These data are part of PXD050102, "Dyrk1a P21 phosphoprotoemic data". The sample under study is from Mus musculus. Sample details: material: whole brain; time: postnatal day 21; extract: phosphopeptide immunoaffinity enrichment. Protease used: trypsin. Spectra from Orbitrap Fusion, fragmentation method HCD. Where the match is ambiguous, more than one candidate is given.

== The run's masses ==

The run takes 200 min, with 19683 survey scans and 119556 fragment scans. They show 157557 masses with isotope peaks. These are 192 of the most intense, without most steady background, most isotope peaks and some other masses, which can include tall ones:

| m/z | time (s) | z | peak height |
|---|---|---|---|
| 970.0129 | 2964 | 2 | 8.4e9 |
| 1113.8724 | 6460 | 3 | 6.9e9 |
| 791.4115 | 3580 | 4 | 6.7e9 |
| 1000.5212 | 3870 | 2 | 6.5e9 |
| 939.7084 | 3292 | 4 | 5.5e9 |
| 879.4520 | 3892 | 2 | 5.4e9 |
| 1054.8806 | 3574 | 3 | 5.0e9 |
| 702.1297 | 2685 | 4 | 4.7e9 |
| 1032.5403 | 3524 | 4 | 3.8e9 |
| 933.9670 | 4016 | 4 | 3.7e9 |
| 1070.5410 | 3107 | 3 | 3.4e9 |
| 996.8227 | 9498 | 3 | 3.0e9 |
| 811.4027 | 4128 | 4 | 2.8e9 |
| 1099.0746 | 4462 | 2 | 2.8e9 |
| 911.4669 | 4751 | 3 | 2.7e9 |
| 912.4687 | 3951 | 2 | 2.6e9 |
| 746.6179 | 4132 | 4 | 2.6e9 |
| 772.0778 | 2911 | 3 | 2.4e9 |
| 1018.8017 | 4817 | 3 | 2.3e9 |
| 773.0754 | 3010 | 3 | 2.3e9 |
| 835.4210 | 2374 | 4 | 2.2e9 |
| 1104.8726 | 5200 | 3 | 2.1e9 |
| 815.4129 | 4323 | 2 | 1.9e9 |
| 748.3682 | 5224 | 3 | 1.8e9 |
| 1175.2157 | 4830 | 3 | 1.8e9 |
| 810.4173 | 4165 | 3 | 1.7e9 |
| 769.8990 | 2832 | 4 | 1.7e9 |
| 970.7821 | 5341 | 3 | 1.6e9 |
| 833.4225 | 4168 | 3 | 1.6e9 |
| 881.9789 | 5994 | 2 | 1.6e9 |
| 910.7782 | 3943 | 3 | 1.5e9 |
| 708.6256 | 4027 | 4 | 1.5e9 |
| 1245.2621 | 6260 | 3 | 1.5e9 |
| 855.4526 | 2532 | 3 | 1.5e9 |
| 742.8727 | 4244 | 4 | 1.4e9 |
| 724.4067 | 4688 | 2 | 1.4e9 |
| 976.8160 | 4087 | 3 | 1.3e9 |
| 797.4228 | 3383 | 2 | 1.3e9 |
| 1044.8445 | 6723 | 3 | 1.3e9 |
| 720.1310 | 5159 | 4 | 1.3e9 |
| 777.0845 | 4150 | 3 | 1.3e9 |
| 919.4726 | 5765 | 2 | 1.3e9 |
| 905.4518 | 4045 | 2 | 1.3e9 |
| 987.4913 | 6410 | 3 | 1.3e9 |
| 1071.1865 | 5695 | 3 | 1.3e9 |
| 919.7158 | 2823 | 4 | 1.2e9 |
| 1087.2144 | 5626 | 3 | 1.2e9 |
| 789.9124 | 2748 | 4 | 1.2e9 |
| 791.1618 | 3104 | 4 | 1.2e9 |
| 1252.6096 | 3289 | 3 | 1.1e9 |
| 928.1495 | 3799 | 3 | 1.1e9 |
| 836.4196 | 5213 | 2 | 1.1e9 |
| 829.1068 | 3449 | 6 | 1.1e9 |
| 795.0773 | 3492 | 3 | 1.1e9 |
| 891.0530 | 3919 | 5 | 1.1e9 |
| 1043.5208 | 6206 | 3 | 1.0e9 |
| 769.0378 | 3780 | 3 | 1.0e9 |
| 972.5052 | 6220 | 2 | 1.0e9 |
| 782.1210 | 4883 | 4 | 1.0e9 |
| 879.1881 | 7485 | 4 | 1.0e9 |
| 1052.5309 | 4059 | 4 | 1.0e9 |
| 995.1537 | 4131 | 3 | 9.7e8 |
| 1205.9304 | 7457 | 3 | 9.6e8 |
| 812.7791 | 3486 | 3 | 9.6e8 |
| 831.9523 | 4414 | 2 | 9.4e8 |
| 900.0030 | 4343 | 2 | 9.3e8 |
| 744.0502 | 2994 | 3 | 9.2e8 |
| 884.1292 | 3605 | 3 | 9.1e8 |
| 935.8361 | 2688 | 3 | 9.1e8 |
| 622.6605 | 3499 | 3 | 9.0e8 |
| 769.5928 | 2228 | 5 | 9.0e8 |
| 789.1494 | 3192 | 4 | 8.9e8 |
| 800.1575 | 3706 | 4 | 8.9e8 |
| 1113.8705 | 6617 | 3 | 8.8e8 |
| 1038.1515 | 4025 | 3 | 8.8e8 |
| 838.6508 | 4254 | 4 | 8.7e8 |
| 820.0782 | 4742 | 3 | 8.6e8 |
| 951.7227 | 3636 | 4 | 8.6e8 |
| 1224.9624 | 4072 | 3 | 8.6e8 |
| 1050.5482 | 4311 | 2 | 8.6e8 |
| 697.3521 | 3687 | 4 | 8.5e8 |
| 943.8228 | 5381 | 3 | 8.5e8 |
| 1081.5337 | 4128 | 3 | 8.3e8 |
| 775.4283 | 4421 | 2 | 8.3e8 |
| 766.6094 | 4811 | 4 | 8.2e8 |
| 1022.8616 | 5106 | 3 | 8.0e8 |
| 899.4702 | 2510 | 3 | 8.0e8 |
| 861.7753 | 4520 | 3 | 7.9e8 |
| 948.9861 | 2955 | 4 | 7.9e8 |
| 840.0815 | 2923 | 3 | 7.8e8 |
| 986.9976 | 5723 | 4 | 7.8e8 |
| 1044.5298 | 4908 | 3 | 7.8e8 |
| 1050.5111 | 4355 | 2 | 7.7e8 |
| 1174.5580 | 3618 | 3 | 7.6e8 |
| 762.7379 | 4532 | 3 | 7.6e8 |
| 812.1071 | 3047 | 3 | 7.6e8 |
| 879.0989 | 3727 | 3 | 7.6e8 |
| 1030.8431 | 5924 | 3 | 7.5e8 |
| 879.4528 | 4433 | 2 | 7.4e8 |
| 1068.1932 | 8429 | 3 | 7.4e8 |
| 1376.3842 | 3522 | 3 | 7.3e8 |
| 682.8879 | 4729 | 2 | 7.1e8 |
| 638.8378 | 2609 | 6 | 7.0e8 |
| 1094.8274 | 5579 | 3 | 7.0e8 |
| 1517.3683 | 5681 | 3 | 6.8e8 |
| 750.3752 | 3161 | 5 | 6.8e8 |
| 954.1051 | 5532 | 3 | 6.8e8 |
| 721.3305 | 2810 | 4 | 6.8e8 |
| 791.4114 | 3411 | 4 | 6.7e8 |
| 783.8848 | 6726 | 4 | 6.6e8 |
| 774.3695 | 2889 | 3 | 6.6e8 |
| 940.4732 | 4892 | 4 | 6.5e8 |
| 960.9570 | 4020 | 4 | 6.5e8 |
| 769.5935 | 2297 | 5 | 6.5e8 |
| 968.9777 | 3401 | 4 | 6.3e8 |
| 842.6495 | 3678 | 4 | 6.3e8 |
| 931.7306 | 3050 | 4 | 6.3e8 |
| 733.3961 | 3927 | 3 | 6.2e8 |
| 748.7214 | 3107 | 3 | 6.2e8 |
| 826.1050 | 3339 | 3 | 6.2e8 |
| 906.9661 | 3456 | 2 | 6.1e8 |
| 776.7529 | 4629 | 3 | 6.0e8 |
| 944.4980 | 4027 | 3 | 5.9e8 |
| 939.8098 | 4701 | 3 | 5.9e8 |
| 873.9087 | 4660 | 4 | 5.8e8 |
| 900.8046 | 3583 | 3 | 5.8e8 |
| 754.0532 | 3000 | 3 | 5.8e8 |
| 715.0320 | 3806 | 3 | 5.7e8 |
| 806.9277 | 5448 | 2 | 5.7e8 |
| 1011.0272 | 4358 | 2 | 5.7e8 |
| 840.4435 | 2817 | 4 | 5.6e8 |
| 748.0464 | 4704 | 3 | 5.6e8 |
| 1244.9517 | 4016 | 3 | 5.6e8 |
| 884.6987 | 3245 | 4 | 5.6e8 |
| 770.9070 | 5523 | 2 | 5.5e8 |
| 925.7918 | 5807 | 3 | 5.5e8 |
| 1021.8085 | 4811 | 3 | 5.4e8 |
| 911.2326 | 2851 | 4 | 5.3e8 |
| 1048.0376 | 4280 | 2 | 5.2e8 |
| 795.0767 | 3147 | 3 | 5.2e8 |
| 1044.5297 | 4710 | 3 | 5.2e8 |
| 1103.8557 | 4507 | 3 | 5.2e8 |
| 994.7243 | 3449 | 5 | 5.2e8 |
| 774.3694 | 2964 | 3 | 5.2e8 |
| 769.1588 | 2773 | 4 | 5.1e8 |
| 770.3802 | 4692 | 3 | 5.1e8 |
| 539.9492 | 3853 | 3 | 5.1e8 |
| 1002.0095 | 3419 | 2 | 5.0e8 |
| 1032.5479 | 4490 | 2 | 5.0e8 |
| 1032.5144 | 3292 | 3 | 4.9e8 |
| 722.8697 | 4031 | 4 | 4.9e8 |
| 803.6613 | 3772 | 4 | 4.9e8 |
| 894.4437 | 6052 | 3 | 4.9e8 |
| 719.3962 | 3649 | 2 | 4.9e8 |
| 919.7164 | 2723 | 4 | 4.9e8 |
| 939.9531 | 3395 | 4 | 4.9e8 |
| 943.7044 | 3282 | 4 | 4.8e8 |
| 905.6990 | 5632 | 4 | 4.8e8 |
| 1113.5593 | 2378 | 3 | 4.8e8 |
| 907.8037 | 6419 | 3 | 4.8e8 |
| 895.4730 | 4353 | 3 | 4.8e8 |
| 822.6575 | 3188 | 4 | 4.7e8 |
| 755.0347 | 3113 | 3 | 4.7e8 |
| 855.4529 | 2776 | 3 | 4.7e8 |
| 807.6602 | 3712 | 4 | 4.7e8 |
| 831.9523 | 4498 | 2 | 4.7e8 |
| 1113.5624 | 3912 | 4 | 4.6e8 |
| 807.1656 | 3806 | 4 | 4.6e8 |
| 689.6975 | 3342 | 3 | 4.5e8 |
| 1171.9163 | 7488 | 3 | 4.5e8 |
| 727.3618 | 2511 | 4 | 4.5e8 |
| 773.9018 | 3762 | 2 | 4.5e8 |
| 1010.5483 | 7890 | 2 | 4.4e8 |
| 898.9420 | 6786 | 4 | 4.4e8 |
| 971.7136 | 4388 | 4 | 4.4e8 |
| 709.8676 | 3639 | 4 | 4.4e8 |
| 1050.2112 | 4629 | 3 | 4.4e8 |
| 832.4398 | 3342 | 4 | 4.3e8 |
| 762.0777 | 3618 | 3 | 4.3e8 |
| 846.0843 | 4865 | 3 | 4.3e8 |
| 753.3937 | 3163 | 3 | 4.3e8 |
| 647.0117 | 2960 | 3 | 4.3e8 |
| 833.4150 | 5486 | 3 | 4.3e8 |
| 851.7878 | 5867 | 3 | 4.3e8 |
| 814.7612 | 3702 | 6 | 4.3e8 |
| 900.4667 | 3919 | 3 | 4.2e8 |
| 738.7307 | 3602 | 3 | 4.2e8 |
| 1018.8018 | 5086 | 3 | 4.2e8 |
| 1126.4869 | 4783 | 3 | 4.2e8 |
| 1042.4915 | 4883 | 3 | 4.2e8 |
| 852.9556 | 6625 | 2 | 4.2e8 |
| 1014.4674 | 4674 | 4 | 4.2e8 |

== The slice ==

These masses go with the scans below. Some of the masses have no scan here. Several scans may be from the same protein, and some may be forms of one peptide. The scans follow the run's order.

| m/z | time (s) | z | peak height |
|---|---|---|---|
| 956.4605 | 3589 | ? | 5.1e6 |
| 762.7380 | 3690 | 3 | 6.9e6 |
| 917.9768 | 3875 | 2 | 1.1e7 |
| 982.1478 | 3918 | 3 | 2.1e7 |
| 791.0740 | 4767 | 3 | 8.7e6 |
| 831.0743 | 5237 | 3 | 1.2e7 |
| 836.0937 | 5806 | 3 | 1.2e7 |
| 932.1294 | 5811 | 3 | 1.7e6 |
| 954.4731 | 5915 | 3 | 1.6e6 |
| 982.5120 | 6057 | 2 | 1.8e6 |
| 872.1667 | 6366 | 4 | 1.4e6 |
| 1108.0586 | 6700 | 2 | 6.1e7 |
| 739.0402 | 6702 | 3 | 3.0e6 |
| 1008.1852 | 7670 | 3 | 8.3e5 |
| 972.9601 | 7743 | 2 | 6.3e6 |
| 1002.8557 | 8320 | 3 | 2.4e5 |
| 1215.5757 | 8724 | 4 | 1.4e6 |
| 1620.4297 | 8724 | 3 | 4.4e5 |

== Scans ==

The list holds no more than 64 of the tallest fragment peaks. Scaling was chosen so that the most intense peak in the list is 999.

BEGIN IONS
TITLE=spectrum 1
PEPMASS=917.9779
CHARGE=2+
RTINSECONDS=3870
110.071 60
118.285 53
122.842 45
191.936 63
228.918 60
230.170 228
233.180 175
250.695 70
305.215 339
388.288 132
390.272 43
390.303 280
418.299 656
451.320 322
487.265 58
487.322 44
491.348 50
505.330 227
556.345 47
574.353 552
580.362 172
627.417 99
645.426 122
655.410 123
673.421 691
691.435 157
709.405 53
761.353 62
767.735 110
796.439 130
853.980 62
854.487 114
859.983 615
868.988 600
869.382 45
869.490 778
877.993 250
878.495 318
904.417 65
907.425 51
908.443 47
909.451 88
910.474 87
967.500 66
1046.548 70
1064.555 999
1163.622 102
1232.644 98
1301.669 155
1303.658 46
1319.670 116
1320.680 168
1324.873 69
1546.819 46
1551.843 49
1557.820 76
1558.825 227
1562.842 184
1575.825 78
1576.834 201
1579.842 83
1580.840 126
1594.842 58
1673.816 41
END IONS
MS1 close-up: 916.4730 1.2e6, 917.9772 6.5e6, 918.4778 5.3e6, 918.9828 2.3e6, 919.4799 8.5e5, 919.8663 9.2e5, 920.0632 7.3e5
Peak assignments:
y1+	451.32
y2+	580.36
y3+	709.41
y4+	796.44
y5+	910.47
y6+	967.50
y7+	1064.56
y8+	1163.62
b1+	418.30
b2+	505.33
y7-H2O+	1046.55
y9-H3PO4+	1232.64
y10-H3PO4+	1319.67
b2-H2O+	487.32
b3-H3PO4+	574.35
b4-H3PO4+	673.42
a1+	390.30
precursor-H3PO4++	868.99
intact tag	305.22
precursor-H3PO4++ isotope	869.49
y10-H3PO4+ isotope	1320.68
Top hit: (tmtpro)-ISS(ph)VPGNSEEK(tmtpro), probability 0.99
Protein: G protein-activated inward rectifier potassium channel 1 (Kcnj3, P63250)

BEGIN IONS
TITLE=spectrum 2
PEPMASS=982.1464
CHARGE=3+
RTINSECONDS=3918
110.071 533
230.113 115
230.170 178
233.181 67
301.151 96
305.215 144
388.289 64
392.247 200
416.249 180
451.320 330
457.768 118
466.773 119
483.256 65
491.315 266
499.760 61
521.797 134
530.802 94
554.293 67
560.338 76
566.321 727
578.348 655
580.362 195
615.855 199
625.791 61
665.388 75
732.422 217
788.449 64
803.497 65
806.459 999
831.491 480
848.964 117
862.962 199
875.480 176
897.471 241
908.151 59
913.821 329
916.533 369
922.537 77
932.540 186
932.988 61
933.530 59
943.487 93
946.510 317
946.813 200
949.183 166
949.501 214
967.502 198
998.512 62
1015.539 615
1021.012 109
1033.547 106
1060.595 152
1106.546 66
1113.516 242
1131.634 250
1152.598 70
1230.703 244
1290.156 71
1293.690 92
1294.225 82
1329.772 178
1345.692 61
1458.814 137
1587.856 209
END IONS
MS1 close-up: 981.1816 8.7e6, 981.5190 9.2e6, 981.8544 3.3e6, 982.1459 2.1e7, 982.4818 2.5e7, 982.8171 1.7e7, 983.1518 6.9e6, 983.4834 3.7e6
Peak assignments:
b5+	831.49
b6+	932.54
b7+	1060.60
b8+	1131.63
intact tag	305.22
Top hit: (tmtpro)-LLGGWTQAWM(ox)SVRMAS(ph)SGLT(ph)RR, probability 0.05; else (tmtpro)-LLGGWTQAWM(ox)SVRMASS(ph)GLT(ph)RR, probability 0.05; else (tmtpro)-LLGGWTQAWM(ox)S(ph)VRMASSGLT(ph)RR, probability 0.05; else (tmtpro)-LLGGWTQAWM(ox)SVRMAS(ph)S(ph)GLTRR, probability 0.05
The peaks do not settle the modification site.
Protein: Dehydrogenase/reductase SDR family member 4 (Dhrs4, Q99LB2), if the peptide is right

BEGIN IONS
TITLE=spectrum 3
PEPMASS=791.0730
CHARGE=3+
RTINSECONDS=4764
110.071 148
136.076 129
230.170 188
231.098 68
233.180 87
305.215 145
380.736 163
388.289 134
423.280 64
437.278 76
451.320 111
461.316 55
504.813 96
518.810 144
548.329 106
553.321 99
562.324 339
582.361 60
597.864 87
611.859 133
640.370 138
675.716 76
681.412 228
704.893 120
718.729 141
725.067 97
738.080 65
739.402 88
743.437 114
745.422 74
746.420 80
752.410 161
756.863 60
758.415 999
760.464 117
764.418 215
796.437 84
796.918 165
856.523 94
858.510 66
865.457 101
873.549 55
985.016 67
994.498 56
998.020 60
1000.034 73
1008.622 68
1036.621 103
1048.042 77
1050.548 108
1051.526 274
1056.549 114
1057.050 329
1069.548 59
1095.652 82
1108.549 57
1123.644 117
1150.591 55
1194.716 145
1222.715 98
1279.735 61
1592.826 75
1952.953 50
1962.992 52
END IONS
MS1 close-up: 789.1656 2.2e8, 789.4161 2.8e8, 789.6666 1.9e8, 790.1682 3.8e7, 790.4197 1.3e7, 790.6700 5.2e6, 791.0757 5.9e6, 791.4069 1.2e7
Peak assignments:
y3+	681.41
y4+	796.44
b1+	461.32
b4+	760.46
b4++	380.74
b5+	873.55
b5++	437.28
b6+	1036.62
b6++	518.81
b7+	1123.64
b7++	562.32
b8+	1222.72
b8++	611.86
b9+	1279.74
b9++	640.37
b10++	704.89
y2-H2O+	231.10
y5-H3PO4+	865.46
y6-H3PO4+	994.50
y7-H3PO4+	1051.53
y8-H3PO4+	1150.59
b4-NH3+	743.44
b5-NH3+	856.52
b7-H2O++	553.32
b11-H3PO4++	739.40
b12-H3PO4+	1592.83
b12-H3PO4++	796.92
a6+	1008.62
a7+	1095.65
a8+	1194.72
precursor-H3PO4+++	758.42
Y immonium	136.08
intact tag	305.22
Top hit: (tmtpro)-RLGELYSVGES(ph)DK(tmtpro)ET, probability 0.99
Protein: Cadherin-8 (Cdh8, P97291)

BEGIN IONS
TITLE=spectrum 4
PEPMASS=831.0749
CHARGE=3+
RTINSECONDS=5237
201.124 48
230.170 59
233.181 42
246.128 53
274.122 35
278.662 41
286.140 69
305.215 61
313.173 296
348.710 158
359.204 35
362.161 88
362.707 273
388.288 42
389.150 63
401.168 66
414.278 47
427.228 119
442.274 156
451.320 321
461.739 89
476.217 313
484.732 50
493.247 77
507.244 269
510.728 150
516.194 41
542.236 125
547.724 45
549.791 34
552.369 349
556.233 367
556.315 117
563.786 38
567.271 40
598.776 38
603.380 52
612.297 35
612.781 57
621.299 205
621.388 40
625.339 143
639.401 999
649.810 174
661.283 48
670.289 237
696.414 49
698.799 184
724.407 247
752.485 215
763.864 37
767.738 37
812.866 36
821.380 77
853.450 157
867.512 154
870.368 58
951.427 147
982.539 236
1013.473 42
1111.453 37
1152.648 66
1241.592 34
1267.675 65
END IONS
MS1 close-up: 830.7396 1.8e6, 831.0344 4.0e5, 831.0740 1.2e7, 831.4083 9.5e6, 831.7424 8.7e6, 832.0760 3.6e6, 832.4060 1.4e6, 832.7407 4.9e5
Peak assignments:
y1+	451.32
y2+	552.37
y3+	639.40
y4+	752.49
y5+	867.51
y6+	982.54
y8+	1152.65
y9+	1267.68
b1+	442.27
b2+	556.32
b2++	278.66
b3++	362.16
b5+	951.43
b5++	476.22
b6+	1111.45
b6++	556.23
b8++	670.29
b9++	698.80
b12++	870.37
y3-H2O+	621.39
b3-H3PO4+	625.34
b3-H3PO4++	313.17
b4-H3PO4+	724.41
b4-H3PO4++	362.71
b5-H3PO4+	853.45
b5-H3PO4++	427.23
b6-H3PO4+	1013.47
b6-H3PO4++	507.24
b6-NH3++	547.72
b7-H3PO4++	563.79
b8-H3PO4+	1241.59
b8-H3PO4++	621.30
b8-H2O++	661.28
b9-H3PO4++	649.81
b11-H3PO4++	763.86
b12-H3PO4++	821.38
a1+	414.28
internal IS	201.12
internal C(cam)L-CO	246.13
internal C(cam)L	274.12
internal LDG	286.14
internal VEC(cam)	389.15
internal DGLD	401.17
intact tag	305.22
Top hit: (tmtpro)-HNS(ph)VEC(cam)LDGLDDISTK(tmtpro), probability 0.99
Protein: G protein-activated inward rectifier potassium channel 1 (Kcnj3, P63250)

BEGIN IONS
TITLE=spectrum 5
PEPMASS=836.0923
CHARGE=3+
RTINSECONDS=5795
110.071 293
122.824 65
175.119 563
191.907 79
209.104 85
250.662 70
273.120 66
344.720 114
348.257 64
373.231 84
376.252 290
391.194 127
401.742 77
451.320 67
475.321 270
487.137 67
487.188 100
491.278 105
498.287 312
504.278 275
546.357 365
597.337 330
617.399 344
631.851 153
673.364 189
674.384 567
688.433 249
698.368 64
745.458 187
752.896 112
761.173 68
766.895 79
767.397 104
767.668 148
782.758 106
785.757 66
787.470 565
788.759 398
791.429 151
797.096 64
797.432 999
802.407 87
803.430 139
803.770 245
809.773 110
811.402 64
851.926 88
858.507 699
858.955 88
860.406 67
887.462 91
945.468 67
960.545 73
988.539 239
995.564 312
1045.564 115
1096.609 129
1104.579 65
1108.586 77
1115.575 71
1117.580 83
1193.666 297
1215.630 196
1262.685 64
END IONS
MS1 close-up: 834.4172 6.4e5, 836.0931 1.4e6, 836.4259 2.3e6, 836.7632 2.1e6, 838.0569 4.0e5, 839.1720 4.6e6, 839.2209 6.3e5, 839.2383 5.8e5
Peak assignments:
y1+	175.12
y3+	391.19
y4+	504.28
y6+	674.38
y7+	787.47
y8+	858.51
y9+	995.56
y9++	498.29
y10+	1096.61
y11+	1193.67
y11++	597.34
b1+	376.25
b2+	475.32
b3+	546.36
b4+	617.40
b5+	688.43
b6+	745.46
b9+	988.54
b10+	1045.56
b16++	860.41
b18++	945.47
y2-NH3+	273.12
y12-H3PO4+	1262.69
y12-H3PO4++	631.85
b12-H3PO4+	1215.63
a1+	348.26
a9+	960.55
precursor-H3PO4+++	803.43
internal HA	209.10
H immonium	110.07
precursor-H3PO4+++ isotope	803.77
Top hit: (tmtpro)-AVAAAGGGEGTS(ph)PTHALGILTDR, probability 0.98
Protein: Protein phosphatase 1 regulatory subunit 3F (Ppp1r3f, Q9JIG4)

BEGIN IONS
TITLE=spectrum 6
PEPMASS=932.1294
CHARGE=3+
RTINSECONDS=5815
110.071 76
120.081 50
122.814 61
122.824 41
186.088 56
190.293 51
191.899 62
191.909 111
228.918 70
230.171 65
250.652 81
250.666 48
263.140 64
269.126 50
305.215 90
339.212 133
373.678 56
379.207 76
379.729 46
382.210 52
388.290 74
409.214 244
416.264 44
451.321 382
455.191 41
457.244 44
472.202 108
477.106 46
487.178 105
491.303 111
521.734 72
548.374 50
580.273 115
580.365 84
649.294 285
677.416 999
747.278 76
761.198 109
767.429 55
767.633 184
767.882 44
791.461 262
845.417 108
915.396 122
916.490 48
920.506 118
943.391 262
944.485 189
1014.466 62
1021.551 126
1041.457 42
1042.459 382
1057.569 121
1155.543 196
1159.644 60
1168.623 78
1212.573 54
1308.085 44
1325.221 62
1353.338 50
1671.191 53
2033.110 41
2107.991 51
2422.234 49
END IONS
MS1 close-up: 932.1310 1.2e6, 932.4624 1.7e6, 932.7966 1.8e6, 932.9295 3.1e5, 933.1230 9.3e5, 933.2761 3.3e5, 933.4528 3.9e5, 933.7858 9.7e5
Peak assignments:
y1+	451.32
y2+	580.37
y3+	677.42
y3++	339.21
y4+	791.46
y5+	920.51
y6+	1021.55
y7+	1168.62
b2+	580.27
b3+	747.28
b5+	943.39
b6+	1042.46
b7+	1155.54
b8+	1212.57
b3-H3PO4+	649.29
b5-H3PO4+	845.42
b6-H3PO4+	944.49
b7-H3PO4+	1057.57
a5+	915.40
a6+	1014.47
internal QG	186.09
F immonium	120.08
intact tag	305.22
Top hit: (tmtpro)-C(cam)DS(ph)PVVLGTQGQFTENPEK(tmtpro), probability 0.99
Protein: Protein phosphatase 1 regulatory subunit 3F (Ppp1r3f, Q9JIG4)

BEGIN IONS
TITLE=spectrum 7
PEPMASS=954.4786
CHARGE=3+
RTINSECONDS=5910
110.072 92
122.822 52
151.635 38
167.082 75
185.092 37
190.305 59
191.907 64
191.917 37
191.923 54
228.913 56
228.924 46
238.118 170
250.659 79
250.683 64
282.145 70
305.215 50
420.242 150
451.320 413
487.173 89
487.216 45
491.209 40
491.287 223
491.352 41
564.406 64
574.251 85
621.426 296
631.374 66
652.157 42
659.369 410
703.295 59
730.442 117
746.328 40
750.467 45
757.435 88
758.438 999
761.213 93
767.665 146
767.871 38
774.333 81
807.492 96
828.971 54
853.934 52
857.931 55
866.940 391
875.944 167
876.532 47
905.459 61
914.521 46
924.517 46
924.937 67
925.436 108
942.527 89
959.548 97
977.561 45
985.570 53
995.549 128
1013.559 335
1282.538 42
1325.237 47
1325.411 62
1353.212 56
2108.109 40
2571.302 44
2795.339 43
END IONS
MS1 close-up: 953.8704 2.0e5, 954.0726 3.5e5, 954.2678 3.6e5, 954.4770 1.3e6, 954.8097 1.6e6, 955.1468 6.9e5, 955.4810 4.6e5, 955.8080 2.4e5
Peak assignments:
y1+	451.32
y2+	564.41
y3+	621.43
y4+	750.47
y5+	807.49
y14++	924.94
b1+	420.24
b4+	659.37
b5+	758.44
b7+	942.53
b8+	1013.56
y7-H3PO4+	977.56
y14-H3PO4++	875.94
b7-H2O+	924.52
b8-H2O+	995.55
a4+	631.37
a5+	730.44
a8+	985.57
internal PS-H2O	167.08
internal PS	185.09
internal PPS	282.15
internal PPSYE	574.25
internal PPSYEE	703.30
intact tag	305.22
y14++ isotope	925.44
Top hit: (tmtpro)-DAPAVPSAPPSYEEATS(ph)GEGLK(tmtpro), probability 0.70; else (tmtpro)-DAPAVPSAPPSYEEAT(ph)SGEGLK(tmtpro), probability 0.25
The peaks do not settle the modification site.
Protein: Protein lifeguard 2 (Faim2, Q8K097)

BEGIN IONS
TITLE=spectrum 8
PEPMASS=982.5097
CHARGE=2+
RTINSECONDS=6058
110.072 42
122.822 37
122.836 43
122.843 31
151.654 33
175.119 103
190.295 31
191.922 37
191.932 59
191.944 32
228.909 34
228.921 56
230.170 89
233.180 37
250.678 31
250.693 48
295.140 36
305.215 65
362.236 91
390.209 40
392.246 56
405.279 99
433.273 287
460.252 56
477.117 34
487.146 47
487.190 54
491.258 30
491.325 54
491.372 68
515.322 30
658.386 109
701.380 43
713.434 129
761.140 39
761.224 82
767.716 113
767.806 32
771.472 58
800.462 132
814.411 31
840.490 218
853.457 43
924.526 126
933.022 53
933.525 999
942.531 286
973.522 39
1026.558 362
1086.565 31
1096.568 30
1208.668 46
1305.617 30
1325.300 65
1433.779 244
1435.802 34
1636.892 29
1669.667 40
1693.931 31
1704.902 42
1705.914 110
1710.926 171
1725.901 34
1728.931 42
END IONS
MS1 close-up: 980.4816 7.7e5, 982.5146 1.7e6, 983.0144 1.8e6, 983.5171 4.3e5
Peak assignments:
y1+	175.12
y4+	390.21
y7+	713.43
y8+	800.46
y10+	1026.56
b1+	362.24
b2+	433.27
b4+	658.39
b5+	771.47
y12-H3PO4+	1208.67
y14-H3PO4+	1433.78
b6-H3PO4+	840.49
a2+	405.28
precursor-H3PO4++	933.53
intact tag	305.22
Top hit: (tmtpro)-GAPQLS(ph)PESPLLSGAR, probability 0.99
Protein: Max-like protein X (Mlx, O08609)

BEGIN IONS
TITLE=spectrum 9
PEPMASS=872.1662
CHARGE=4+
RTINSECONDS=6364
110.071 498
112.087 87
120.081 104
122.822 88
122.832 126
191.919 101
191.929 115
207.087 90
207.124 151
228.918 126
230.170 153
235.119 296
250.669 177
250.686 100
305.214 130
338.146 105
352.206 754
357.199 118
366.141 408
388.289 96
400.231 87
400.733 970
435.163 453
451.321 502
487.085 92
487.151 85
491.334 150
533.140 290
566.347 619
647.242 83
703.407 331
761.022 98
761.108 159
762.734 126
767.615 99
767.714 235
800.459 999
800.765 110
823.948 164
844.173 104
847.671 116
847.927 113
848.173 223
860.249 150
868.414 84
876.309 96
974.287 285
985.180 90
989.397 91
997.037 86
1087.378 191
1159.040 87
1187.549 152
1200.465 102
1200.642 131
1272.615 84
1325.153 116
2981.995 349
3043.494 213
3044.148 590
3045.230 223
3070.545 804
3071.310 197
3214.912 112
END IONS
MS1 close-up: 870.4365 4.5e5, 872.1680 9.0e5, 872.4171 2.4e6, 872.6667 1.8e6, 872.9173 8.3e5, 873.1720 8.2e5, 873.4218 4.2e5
Peak assignments:
y1+	451.32
y2+	566.35
y3+	703.41
y3++	352.21
y4+	800.46
y4++	400.73
y14+++	762.73
y20+++	985.18
b3+	366.14
b4+	533.14
b7+	860.25
b8+	974.29
b9+	1087.38
b10+	1200.47
b4-H3PO4+	435.16
b6-H3PO4+	647.24
b8-H3PO4+	876.31
b9-H3PO4+	989.40
b18-H3PO4++	1187.55
a3+	338.15
precursor-H3PO4++++	847.67
internal PH-CO	207.12
internal PH	235.12
H immonium	110.07
F immonium	120.08
intact tag	305.21
precursor-H3PO4++++ isotope	847.93
precursor-H3PO4++++ 2nd isotope	848.17
Top hit: (ac)-GEHS(ph)PDDNIIFFK(tmtpro)GEEDDLTPHDK(tmtpro), probability 0.99
Protein: Metal regulatory transcription factor 1 (Mtf1, Q07243)

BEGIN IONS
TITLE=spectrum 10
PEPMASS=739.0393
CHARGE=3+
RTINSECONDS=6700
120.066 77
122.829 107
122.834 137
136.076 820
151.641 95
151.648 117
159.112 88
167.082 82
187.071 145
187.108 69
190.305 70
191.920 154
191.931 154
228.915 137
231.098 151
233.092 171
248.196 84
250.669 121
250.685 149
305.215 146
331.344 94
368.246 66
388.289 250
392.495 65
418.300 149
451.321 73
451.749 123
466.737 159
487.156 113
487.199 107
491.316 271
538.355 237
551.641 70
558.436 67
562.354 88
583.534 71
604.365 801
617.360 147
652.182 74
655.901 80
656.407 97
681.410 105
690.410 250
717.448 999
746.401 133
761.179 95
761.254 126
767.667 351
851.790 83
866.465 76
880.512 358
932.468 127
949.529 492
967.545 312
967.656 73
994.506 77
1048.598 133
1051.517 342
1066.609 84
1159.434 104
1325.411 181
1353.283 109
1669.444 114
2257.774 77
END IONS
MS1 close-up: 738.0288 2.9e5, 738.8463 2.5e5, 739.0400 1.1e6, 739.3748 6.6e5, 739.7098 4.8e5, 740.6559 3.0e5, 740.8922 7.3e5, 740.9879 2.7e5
Relative to scan 3, this peptide measures about 156.10 Da lighter. The peaks in common include that scan's y3+. Shifted by that mass: that scan's b4+ to 604.37 (b3+ here), b5+ to 717.45 (b4+ here), b6+ to 880.51 (b5+ here), b7+ to 967.55 (b6+ here), b8+ to 1066.61 (b7+ here).
Peak assignments:
y1+	120.07
y3+	681.41
b1+	418.30
b3+	604.37
b4+	717.45
b5+	880.51
b6+	967.55
b7+	1066.61
y2-H2O+	231.10
y6-H3PO4+	994.51
y7-H3PO4+	1051.52
b6-H2O+	949.53
b7-H2O+	1048.60
internal SV-CO	159.11
internal GE	187.07
internal SV	187.11
internal K(tmtpro)E	562.35
Y immonium	136.08
intact tag	305.22
Top hit: (tmtpro)-LGELYSVGES(ph)DK(tmtpro)ET, probability 0.99
Protein: Cadherin-8 (Cdh8, P97291)

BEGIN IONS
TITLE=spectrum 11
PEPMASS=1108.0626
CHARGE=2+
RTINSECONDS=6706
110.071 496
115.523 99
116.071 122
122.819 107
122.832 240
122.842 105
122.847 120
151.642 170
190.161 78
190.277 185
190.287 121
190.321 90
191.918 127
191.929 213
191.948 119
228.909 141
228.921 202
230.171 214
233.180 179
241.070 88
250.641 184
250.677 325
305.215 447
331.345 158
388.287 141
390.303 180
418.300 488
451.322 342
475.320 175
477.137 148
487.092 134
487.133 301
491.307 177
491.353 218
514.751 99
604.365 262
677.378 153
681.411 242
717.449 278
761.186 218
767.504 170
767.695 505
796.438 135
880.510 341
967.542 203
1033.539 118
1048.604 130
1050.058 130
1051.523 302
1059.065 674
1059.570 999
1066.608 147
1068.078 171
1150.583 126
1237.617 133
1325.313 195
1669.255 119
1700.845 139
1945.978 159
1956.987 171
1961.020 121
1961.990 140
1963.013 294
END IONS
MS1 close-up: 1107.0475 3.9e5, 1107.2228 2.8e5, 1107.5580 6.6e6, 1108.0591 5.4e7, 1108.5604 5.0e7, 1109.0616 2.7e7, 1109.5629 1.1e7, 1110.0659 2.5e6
The same neutral mass as scan 10, at another charge and at about the same time. The peaks in common include that scan's b1+, b3+, b4+, b5+, b6+, b7+ and y3+.
Peak assignments:
y3+	681.41
y4+	796.44
b1+	418.30
b2+	475.32
b3+	604.37
b4+	717.45
b5+	880.51
b6+	967.54
b7+	1066.61
y7-H3PO4+	1051.52
y8-H3PO4+	1150.58
y9-H3PO4+	1237.62
b7-H2O+	1048.60
a1+	390.30
precursor-H3PO4++	1059.07
internal DK(tmtpro)E	677.38
intact tag	305.22
precursor-H3PO4++ isotope	1059.57
Top hit: (tmtpro)-LGELYSVGES(ph)DK(tmtpro)ET, probability 0.99
Protein: Cadherin-8 (Cdh8, P97291)

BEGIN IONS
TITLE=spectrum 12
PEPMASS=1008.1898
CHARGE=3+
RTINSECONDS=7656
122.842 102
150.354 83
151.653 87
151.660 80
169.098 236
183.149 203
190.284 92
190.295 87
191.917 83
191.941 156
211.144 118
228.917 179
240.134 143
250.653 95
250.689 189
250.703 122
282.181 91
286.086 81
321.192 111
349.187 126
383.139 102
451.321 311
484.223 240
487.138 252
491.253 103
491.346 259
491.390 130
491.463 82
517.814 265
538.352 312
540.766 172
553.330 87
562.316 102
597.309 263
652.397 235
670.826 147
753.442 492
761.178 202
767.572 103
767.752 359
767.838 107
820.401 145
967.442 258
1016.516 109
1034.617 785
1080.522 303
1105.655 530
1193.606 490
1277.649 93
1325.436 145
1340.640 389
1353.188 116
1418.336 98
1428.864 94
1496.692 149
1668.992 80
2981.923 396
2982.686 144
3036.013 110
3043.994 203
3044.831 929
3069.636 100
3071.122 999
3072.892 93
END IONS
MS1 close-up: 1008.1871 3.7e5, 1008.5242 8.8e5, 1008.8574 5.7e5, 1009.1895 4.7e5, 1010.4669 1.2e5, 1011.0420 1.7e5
Peak assignments:
y1+	451.32
y2+	538.35
y3+	652.40
y4+	753.44
y7+	1034.62
y7++	517.81
y8+	1105.66
y8++	553.33
y11+	1428.86
b2+	562.32
b4+	820.40
b5+	967.44
b6+	1080.52
b7+	1193.61
b8+	1340.64
b10-H3PO4+	1496.69
internal APA	240.13
internal IAP	282.18
Top hit: (tmtpro)-EQEEM(ox)LLM(ox)SS(ph)PLIAPAITNSK(tmtpro), probability 0.90; else (tmtpro)-EQEEM(ox)LLM(ox)S(ph)SPLIAPAITNSK(tmtpro), probability 0.05
The peaks do not settle the modification site.
Protein: G protein-activated inward rectifier potassium channel 1 (Kcnj3, P63250)

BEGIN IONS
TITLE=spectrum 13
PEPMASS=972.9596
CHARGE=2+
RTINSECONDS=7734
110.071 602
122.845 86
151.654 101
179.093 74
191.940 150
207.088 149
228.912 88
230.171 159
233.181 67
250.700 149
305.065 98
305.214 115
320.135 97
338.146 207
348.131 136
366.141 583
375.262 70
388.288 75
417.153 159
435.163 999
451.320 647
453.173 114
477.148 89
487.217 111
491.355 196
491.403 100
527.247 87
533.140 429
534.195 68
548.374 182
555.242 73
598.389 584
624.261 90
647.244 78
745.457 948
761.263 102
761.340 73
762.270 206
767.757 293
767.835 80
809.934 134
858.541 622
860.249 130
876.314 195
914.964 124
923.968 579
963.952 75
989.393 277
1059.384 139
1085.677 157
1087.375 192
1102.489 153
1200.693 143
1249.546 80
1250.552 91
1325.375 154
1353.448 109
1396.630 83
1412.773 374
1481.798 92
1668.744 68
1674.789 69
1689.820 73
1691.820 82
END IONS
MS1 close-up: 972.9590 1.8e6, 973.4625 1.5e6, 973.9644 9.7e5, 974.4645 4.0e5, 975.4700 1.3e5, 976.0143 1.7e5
Relative to scan 9, the neutral mass is about 1540.73 Da lighter. Shared peaks include scan 9's b3+, b4+, b7+, b9+ and y1+.
Peak assignments:
y1+	451.32
y2+	598.39
y3+	745.46
y4+	858.54
y6+	1085.68
y7+	1200.69
y9+	1412.77
b3+	366.14
b4+	533.14
b7+	860.25
b9+	1087.38
y10-H3PO4+	1481.80
y11-H3PO4++	809.93
b3-H2O+	348.13
b4-H3PO4+	435.16
b6-H3PO4+	647.24
b7-H3PO4+	762.27
b8-H3PO4+	876.31
b9-H3PO4+	989.39
b10-H3PO4+	1102.49
b11-H3PO4+	1249.55
b12-H3PO4+	1396.63
a3+	338.15
a9+	1059.38
precursor-H3PO4++	923.97
precursor-H2O++	963.95
internal HS(ph)	305.07
internal PDDNI	555.24
H immonium	110.07
intact tag	305.21
b11-H3PO4+ isotope	1250.55
Top hit: (ac)-GEHS(ph)PDDNIIFFK(tmtpro), probability 0.99
Protein: Metal regulatory transcription factor 1 (Mtf1, Q07243)

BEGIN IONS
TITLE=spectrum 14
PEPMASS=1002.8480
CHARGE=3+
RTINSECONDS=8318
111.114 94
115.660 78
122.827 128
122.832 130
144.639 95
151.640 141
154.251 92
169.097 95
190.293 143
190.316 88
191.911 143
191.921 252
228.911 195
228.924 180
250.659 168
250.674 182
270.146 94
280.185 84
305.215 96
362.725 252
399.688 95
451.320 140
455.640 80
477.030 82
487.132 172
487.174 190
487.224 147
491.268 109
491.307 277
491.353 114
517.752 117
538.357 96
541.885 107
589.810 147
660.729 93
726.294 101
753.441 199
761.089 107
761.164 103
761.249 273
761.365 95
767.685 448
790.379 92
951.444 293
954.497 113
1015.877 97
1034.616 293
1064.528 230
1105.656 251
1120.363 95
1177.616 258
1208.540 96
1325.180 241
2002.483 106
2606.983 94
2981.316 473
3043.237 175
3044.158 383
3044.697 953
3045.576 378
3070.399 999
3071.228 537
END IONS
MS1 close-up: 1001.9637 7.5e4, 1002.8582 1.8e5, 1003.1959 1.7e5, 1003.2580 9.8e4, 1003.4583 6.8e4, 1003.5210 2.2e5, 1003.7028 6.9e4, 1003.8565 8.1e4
Against scan 12, the neutral mass is about 16.03 Da lighter. The peaks in common include that scan's y1+, y2+, y4+, y7+ and y8+.
Peak assignments:
y1+	451.32
y2+	538.36
y4+	753.44
y7+	1034.62
y8+	1105.66
b5+	951.44
b6+	1064.53
b7+	1177.62
intact tag	305.22
Top hit: (tmtpro)-EQEEMLLM(ox)SS(ph)PLIAPAITNSK(tmtpro), probability 0.70; else (tmtpro)-EQEEMLLM(ox)S(ph)SPLIAPAITNSK(tmtpro), probability 0.15
The peaks do not settle the modification site.
Protein: G protein-activated inward rectifier potassium channel 1 (Kcnj3, P63250)

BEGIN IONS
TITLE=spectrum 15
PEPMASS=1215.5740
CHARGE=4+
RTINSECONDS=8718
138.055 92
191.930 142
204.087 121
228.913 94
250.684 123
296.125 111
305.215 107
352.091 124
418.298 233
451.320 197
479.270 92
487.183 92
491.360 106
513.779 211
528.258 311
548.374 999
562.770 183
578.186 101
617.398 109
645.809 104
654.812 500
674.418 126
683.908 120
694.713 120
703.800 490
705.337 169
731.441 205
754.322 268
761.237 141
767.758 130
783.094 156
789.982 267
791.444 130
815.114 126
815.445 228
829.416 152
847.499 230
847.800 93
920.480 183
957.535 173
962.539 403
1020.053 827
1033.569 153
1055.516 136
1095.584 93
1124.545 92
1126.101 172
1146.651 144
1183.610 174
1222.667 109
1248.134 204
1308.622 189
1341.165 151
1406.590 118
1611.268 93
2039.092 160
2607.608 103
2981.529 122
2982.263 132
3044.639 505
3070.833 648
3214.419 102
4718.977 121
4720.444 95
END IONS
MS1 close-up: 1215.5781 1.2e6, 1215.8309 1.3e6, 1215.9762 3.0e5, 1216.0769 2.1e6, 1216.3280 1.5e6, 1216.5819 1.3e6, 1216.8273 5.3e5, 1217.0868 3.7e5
Peak assignments:
y1+	451.32
y2+	548.37
y5+	829.42
y7+	1055.52
y7++	528.26
y10+	1406.59
y10++	703.80
y11++	754.32
b1+	418.30
b5+	791.44
b6+	920.48
b7+	1033.57
b8+	1146.65
b9++	789.98
b10++	847.50
b12++	962.54
b13+	2039.09
b13++	1020.05
b15++	1126.10
b16++	1183.61
b17++	1248.13
b19++	1341.17
y3-H3PO4+	617.40
y4-H3PO4+	674.42
y5-H3PO4+	731.44
y7-H3PO4+	957.54
y7-H3PO4++	479.27
y8-H3PO4+	1124.55
y8-H3PO4++	562.77
y10-H3PO4+	1308.62
y10-H3PO4++	654.81
y11-H3PO4++	705.34
b25-H2O++	1611.27
internal PSS(ph)	352.09
internal PSS(ph)PE	578.19
intact tag	305.22
Top hit: (tmtpro)-LGC(cam)GVELIK(tmtpro)DTEDPDDEGEGEDGLSITPSS(ph)PEGGS(ph)PK(tmtpro), probability 0.99
Protein: Protein phosphatase 1 regulatory subunit 3F (Ppp1r3f, Q9JIG4)

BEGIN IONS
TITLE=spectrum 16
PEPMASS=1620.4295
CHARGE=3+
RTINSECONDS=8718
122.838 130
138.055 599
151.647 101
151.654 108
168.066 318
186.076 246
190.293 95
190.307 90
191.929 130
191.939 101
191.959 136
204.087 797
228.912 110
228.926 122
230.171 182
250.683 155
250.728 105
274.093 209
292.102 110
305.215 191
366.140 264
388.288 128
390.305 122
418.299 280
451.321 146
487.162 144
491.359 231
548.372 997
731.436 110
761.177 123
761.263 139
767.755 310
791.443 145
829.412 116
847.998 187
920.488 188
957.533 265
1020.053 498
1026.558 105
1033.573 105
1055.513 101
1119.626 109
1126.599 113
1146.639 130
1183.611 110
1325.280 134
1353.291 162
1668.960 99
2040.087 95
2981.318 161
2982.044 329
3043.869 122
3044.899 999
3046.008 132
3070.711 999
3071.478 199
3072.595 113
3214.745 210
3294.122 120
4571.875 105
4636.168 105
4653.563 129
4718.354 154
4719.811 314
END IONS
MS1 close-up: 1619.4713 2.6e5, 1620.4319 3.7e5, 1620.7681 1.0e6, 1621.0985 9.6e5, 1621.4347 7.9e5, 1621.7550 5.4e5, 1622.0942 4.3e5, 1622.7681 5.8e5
The same neutral mass as scan 15, at another charge and at about the same time. Recurring here: that scan's b7+, b8+, b13++, b16++, y1+, y2+, y5+ and y7+.
Peak assignments:
y1+	451.32
y2+	548.37
y5+	829.41
y7+	1055.51
b1+	418.30
b5+	791.44
b6+	920.49
b7+	1033.57
b8+	1146.64
b13++	1020.05
b16++	1183.61
y5-H3PO4+	731.44
y7-H3PO4+	957.53
a1+	390.31
intact tag	305.22
Top hit: (tmtpro)-LGC(cam)GVELIK(tmtpro)DTEDPDDEGEGEDGLSITPSS(ph)PEGGS(ph)PK(tmtpro), probability 0.50; else (tmtpro)-LGC(cam)GVELIK(tmtpro)DTEDPDDEGEGEDGLSIT(ph)PSSPEGGS(ph)PK(tmtpro), probability 0.15; else (tmtpro)-LGC(cam)GVELIK(tmtpro)DTEDPDDEGEGEDGLSITPS(ph)SPEGGS(ph)PK(tmtpro), probability 0.10; else (tmtpro)-LGC(cam)GVELIK(tmtpro)DTEDPDDEGEGEDGLS(ph)ITPSSPEGGS(ph)PK(tmtpro), probability 0.10
The peaks do not settle the modification site.
Protein: Protein phosphatase 1 regulatory subunit 3F (Ppp1r3f, Q9JIG4)

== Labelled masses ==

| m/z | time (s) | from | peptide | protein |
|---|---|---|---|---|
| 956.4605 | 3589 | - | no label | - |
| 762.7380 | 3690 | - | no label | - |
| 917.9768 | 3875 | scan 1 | (tmtpro)-ISS(ph)VPGNSEEK(tmtpro) | Kcnj3 |
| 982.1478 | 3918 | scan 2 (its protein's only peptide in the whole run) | (tmtpro)-LLGGWTQAWM(ox)SVRMAS(ph)SGLT(ph)RR (only a guess) | Dhrs4, if the peptide is right (rests on one peptide) |
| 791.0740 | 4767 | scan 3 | (tmtpro)-RLGELYSVGES(ph)DK(tmtpro)ET | Cdh8 |
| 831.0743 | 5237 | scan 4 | (tmtpro)-HNS(ph)VEC(cam)LDGLDDISTK(tmtpro) | Kcnj3 |
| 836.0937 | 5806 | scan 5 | (tmtpro)-AVAAAGGGEGTS(ph)PTHALGILTDR | Ppp1r3f |
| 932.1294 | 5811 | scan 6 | (tmtpro)-C(cam)DS(ph)PVVLGTQGQFTENPEK(tmtpro) | Ppp1r3f |
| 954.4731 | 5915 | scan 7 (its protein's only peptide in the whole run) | (tmtpro)-DAPAVPSAPPSYEEATS(ph)GEGLK(tmtpro) (site uncertain) | Faim2 (rests on one peptide) |
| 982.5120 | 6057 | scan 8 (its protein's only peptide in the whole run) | (tmtpro)-GAPQLS(ph)PESPLLSGAR | Mlx (rests on one peptide) |
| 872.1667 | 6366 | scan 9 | (ac)-GEHS(ph)PDDNIIFFK(tmtpro)GEEDDLTPHDK(tmtpro) | Mtf1 |
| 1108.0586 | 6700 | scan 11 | (tmtpro)-LGELYSVGES(ph)DK(tmtpro)ET | Cdh8 |
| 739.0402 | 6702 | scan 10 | (tmtpro)-LGELYSVGES(ph)DK(tmtpro)ET | Cdh8 |
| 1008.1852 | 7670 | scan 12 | (tmtpro)-EQEEM(ox)LLM(ox)SS(ph)PLIAPAITNSK(tmtpro) (site uncertain) | Kcnj3 |
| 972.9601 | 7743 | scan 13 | (ac)-GEHS(ph)PDDNIIFFK(tmtpro) | Mtf1 |
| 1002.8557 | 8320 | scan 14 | (tmtpro)-EQEEMLLM(ox)SS(ph)PLIAPAITNSK(tmtpro) (site uncertain) | Kcnj3 |
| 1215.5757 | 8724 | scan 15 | (tmtpro)-LGC(cam)GVELIK(tmtpro)DTEDPDDEGEGEDGLSITPSS(ph)PEGGS(ph)PK(tmtpro) | Ppp1r3f |
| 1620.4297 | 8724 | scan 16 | (tmtpro)-LGC(cam)GVELIK(tmtpro)DTEDPDDEGEGEDGLSITPSS(ph)PEGGS(ph)PK(tmtpro) (site uncertain) | Ppp1r3f |

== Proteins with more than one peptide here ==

- Scans 1, 4, 12 and 14: 3 peptides of G protein-activated inward rectifier potassium channel 1 (Kcnj3, P63250). These scans cover residues 360-380, 383-398 and 440-450 of its 501 residues.
- Scans 3, 10 and 11: 2 peptides of Cadherin-8 (Cdh8, P97291). These scans cover residues 785-799 of its 799 residues.
- Scans 5, 6, 15 and 16: 3 peptides of Protein phosphatase 1 regulatory subunit 3F (Ppp1r3f, Q9JIG4). These scans cover residues 508-530, 558-594 and 626-644 of its 799 residues.
- Scans 9 and 13: 2 peptides of Metal regulatory transcription factor 1 (Mtf1, Q07243). These scans cover residues 2-25 of its 675 residues.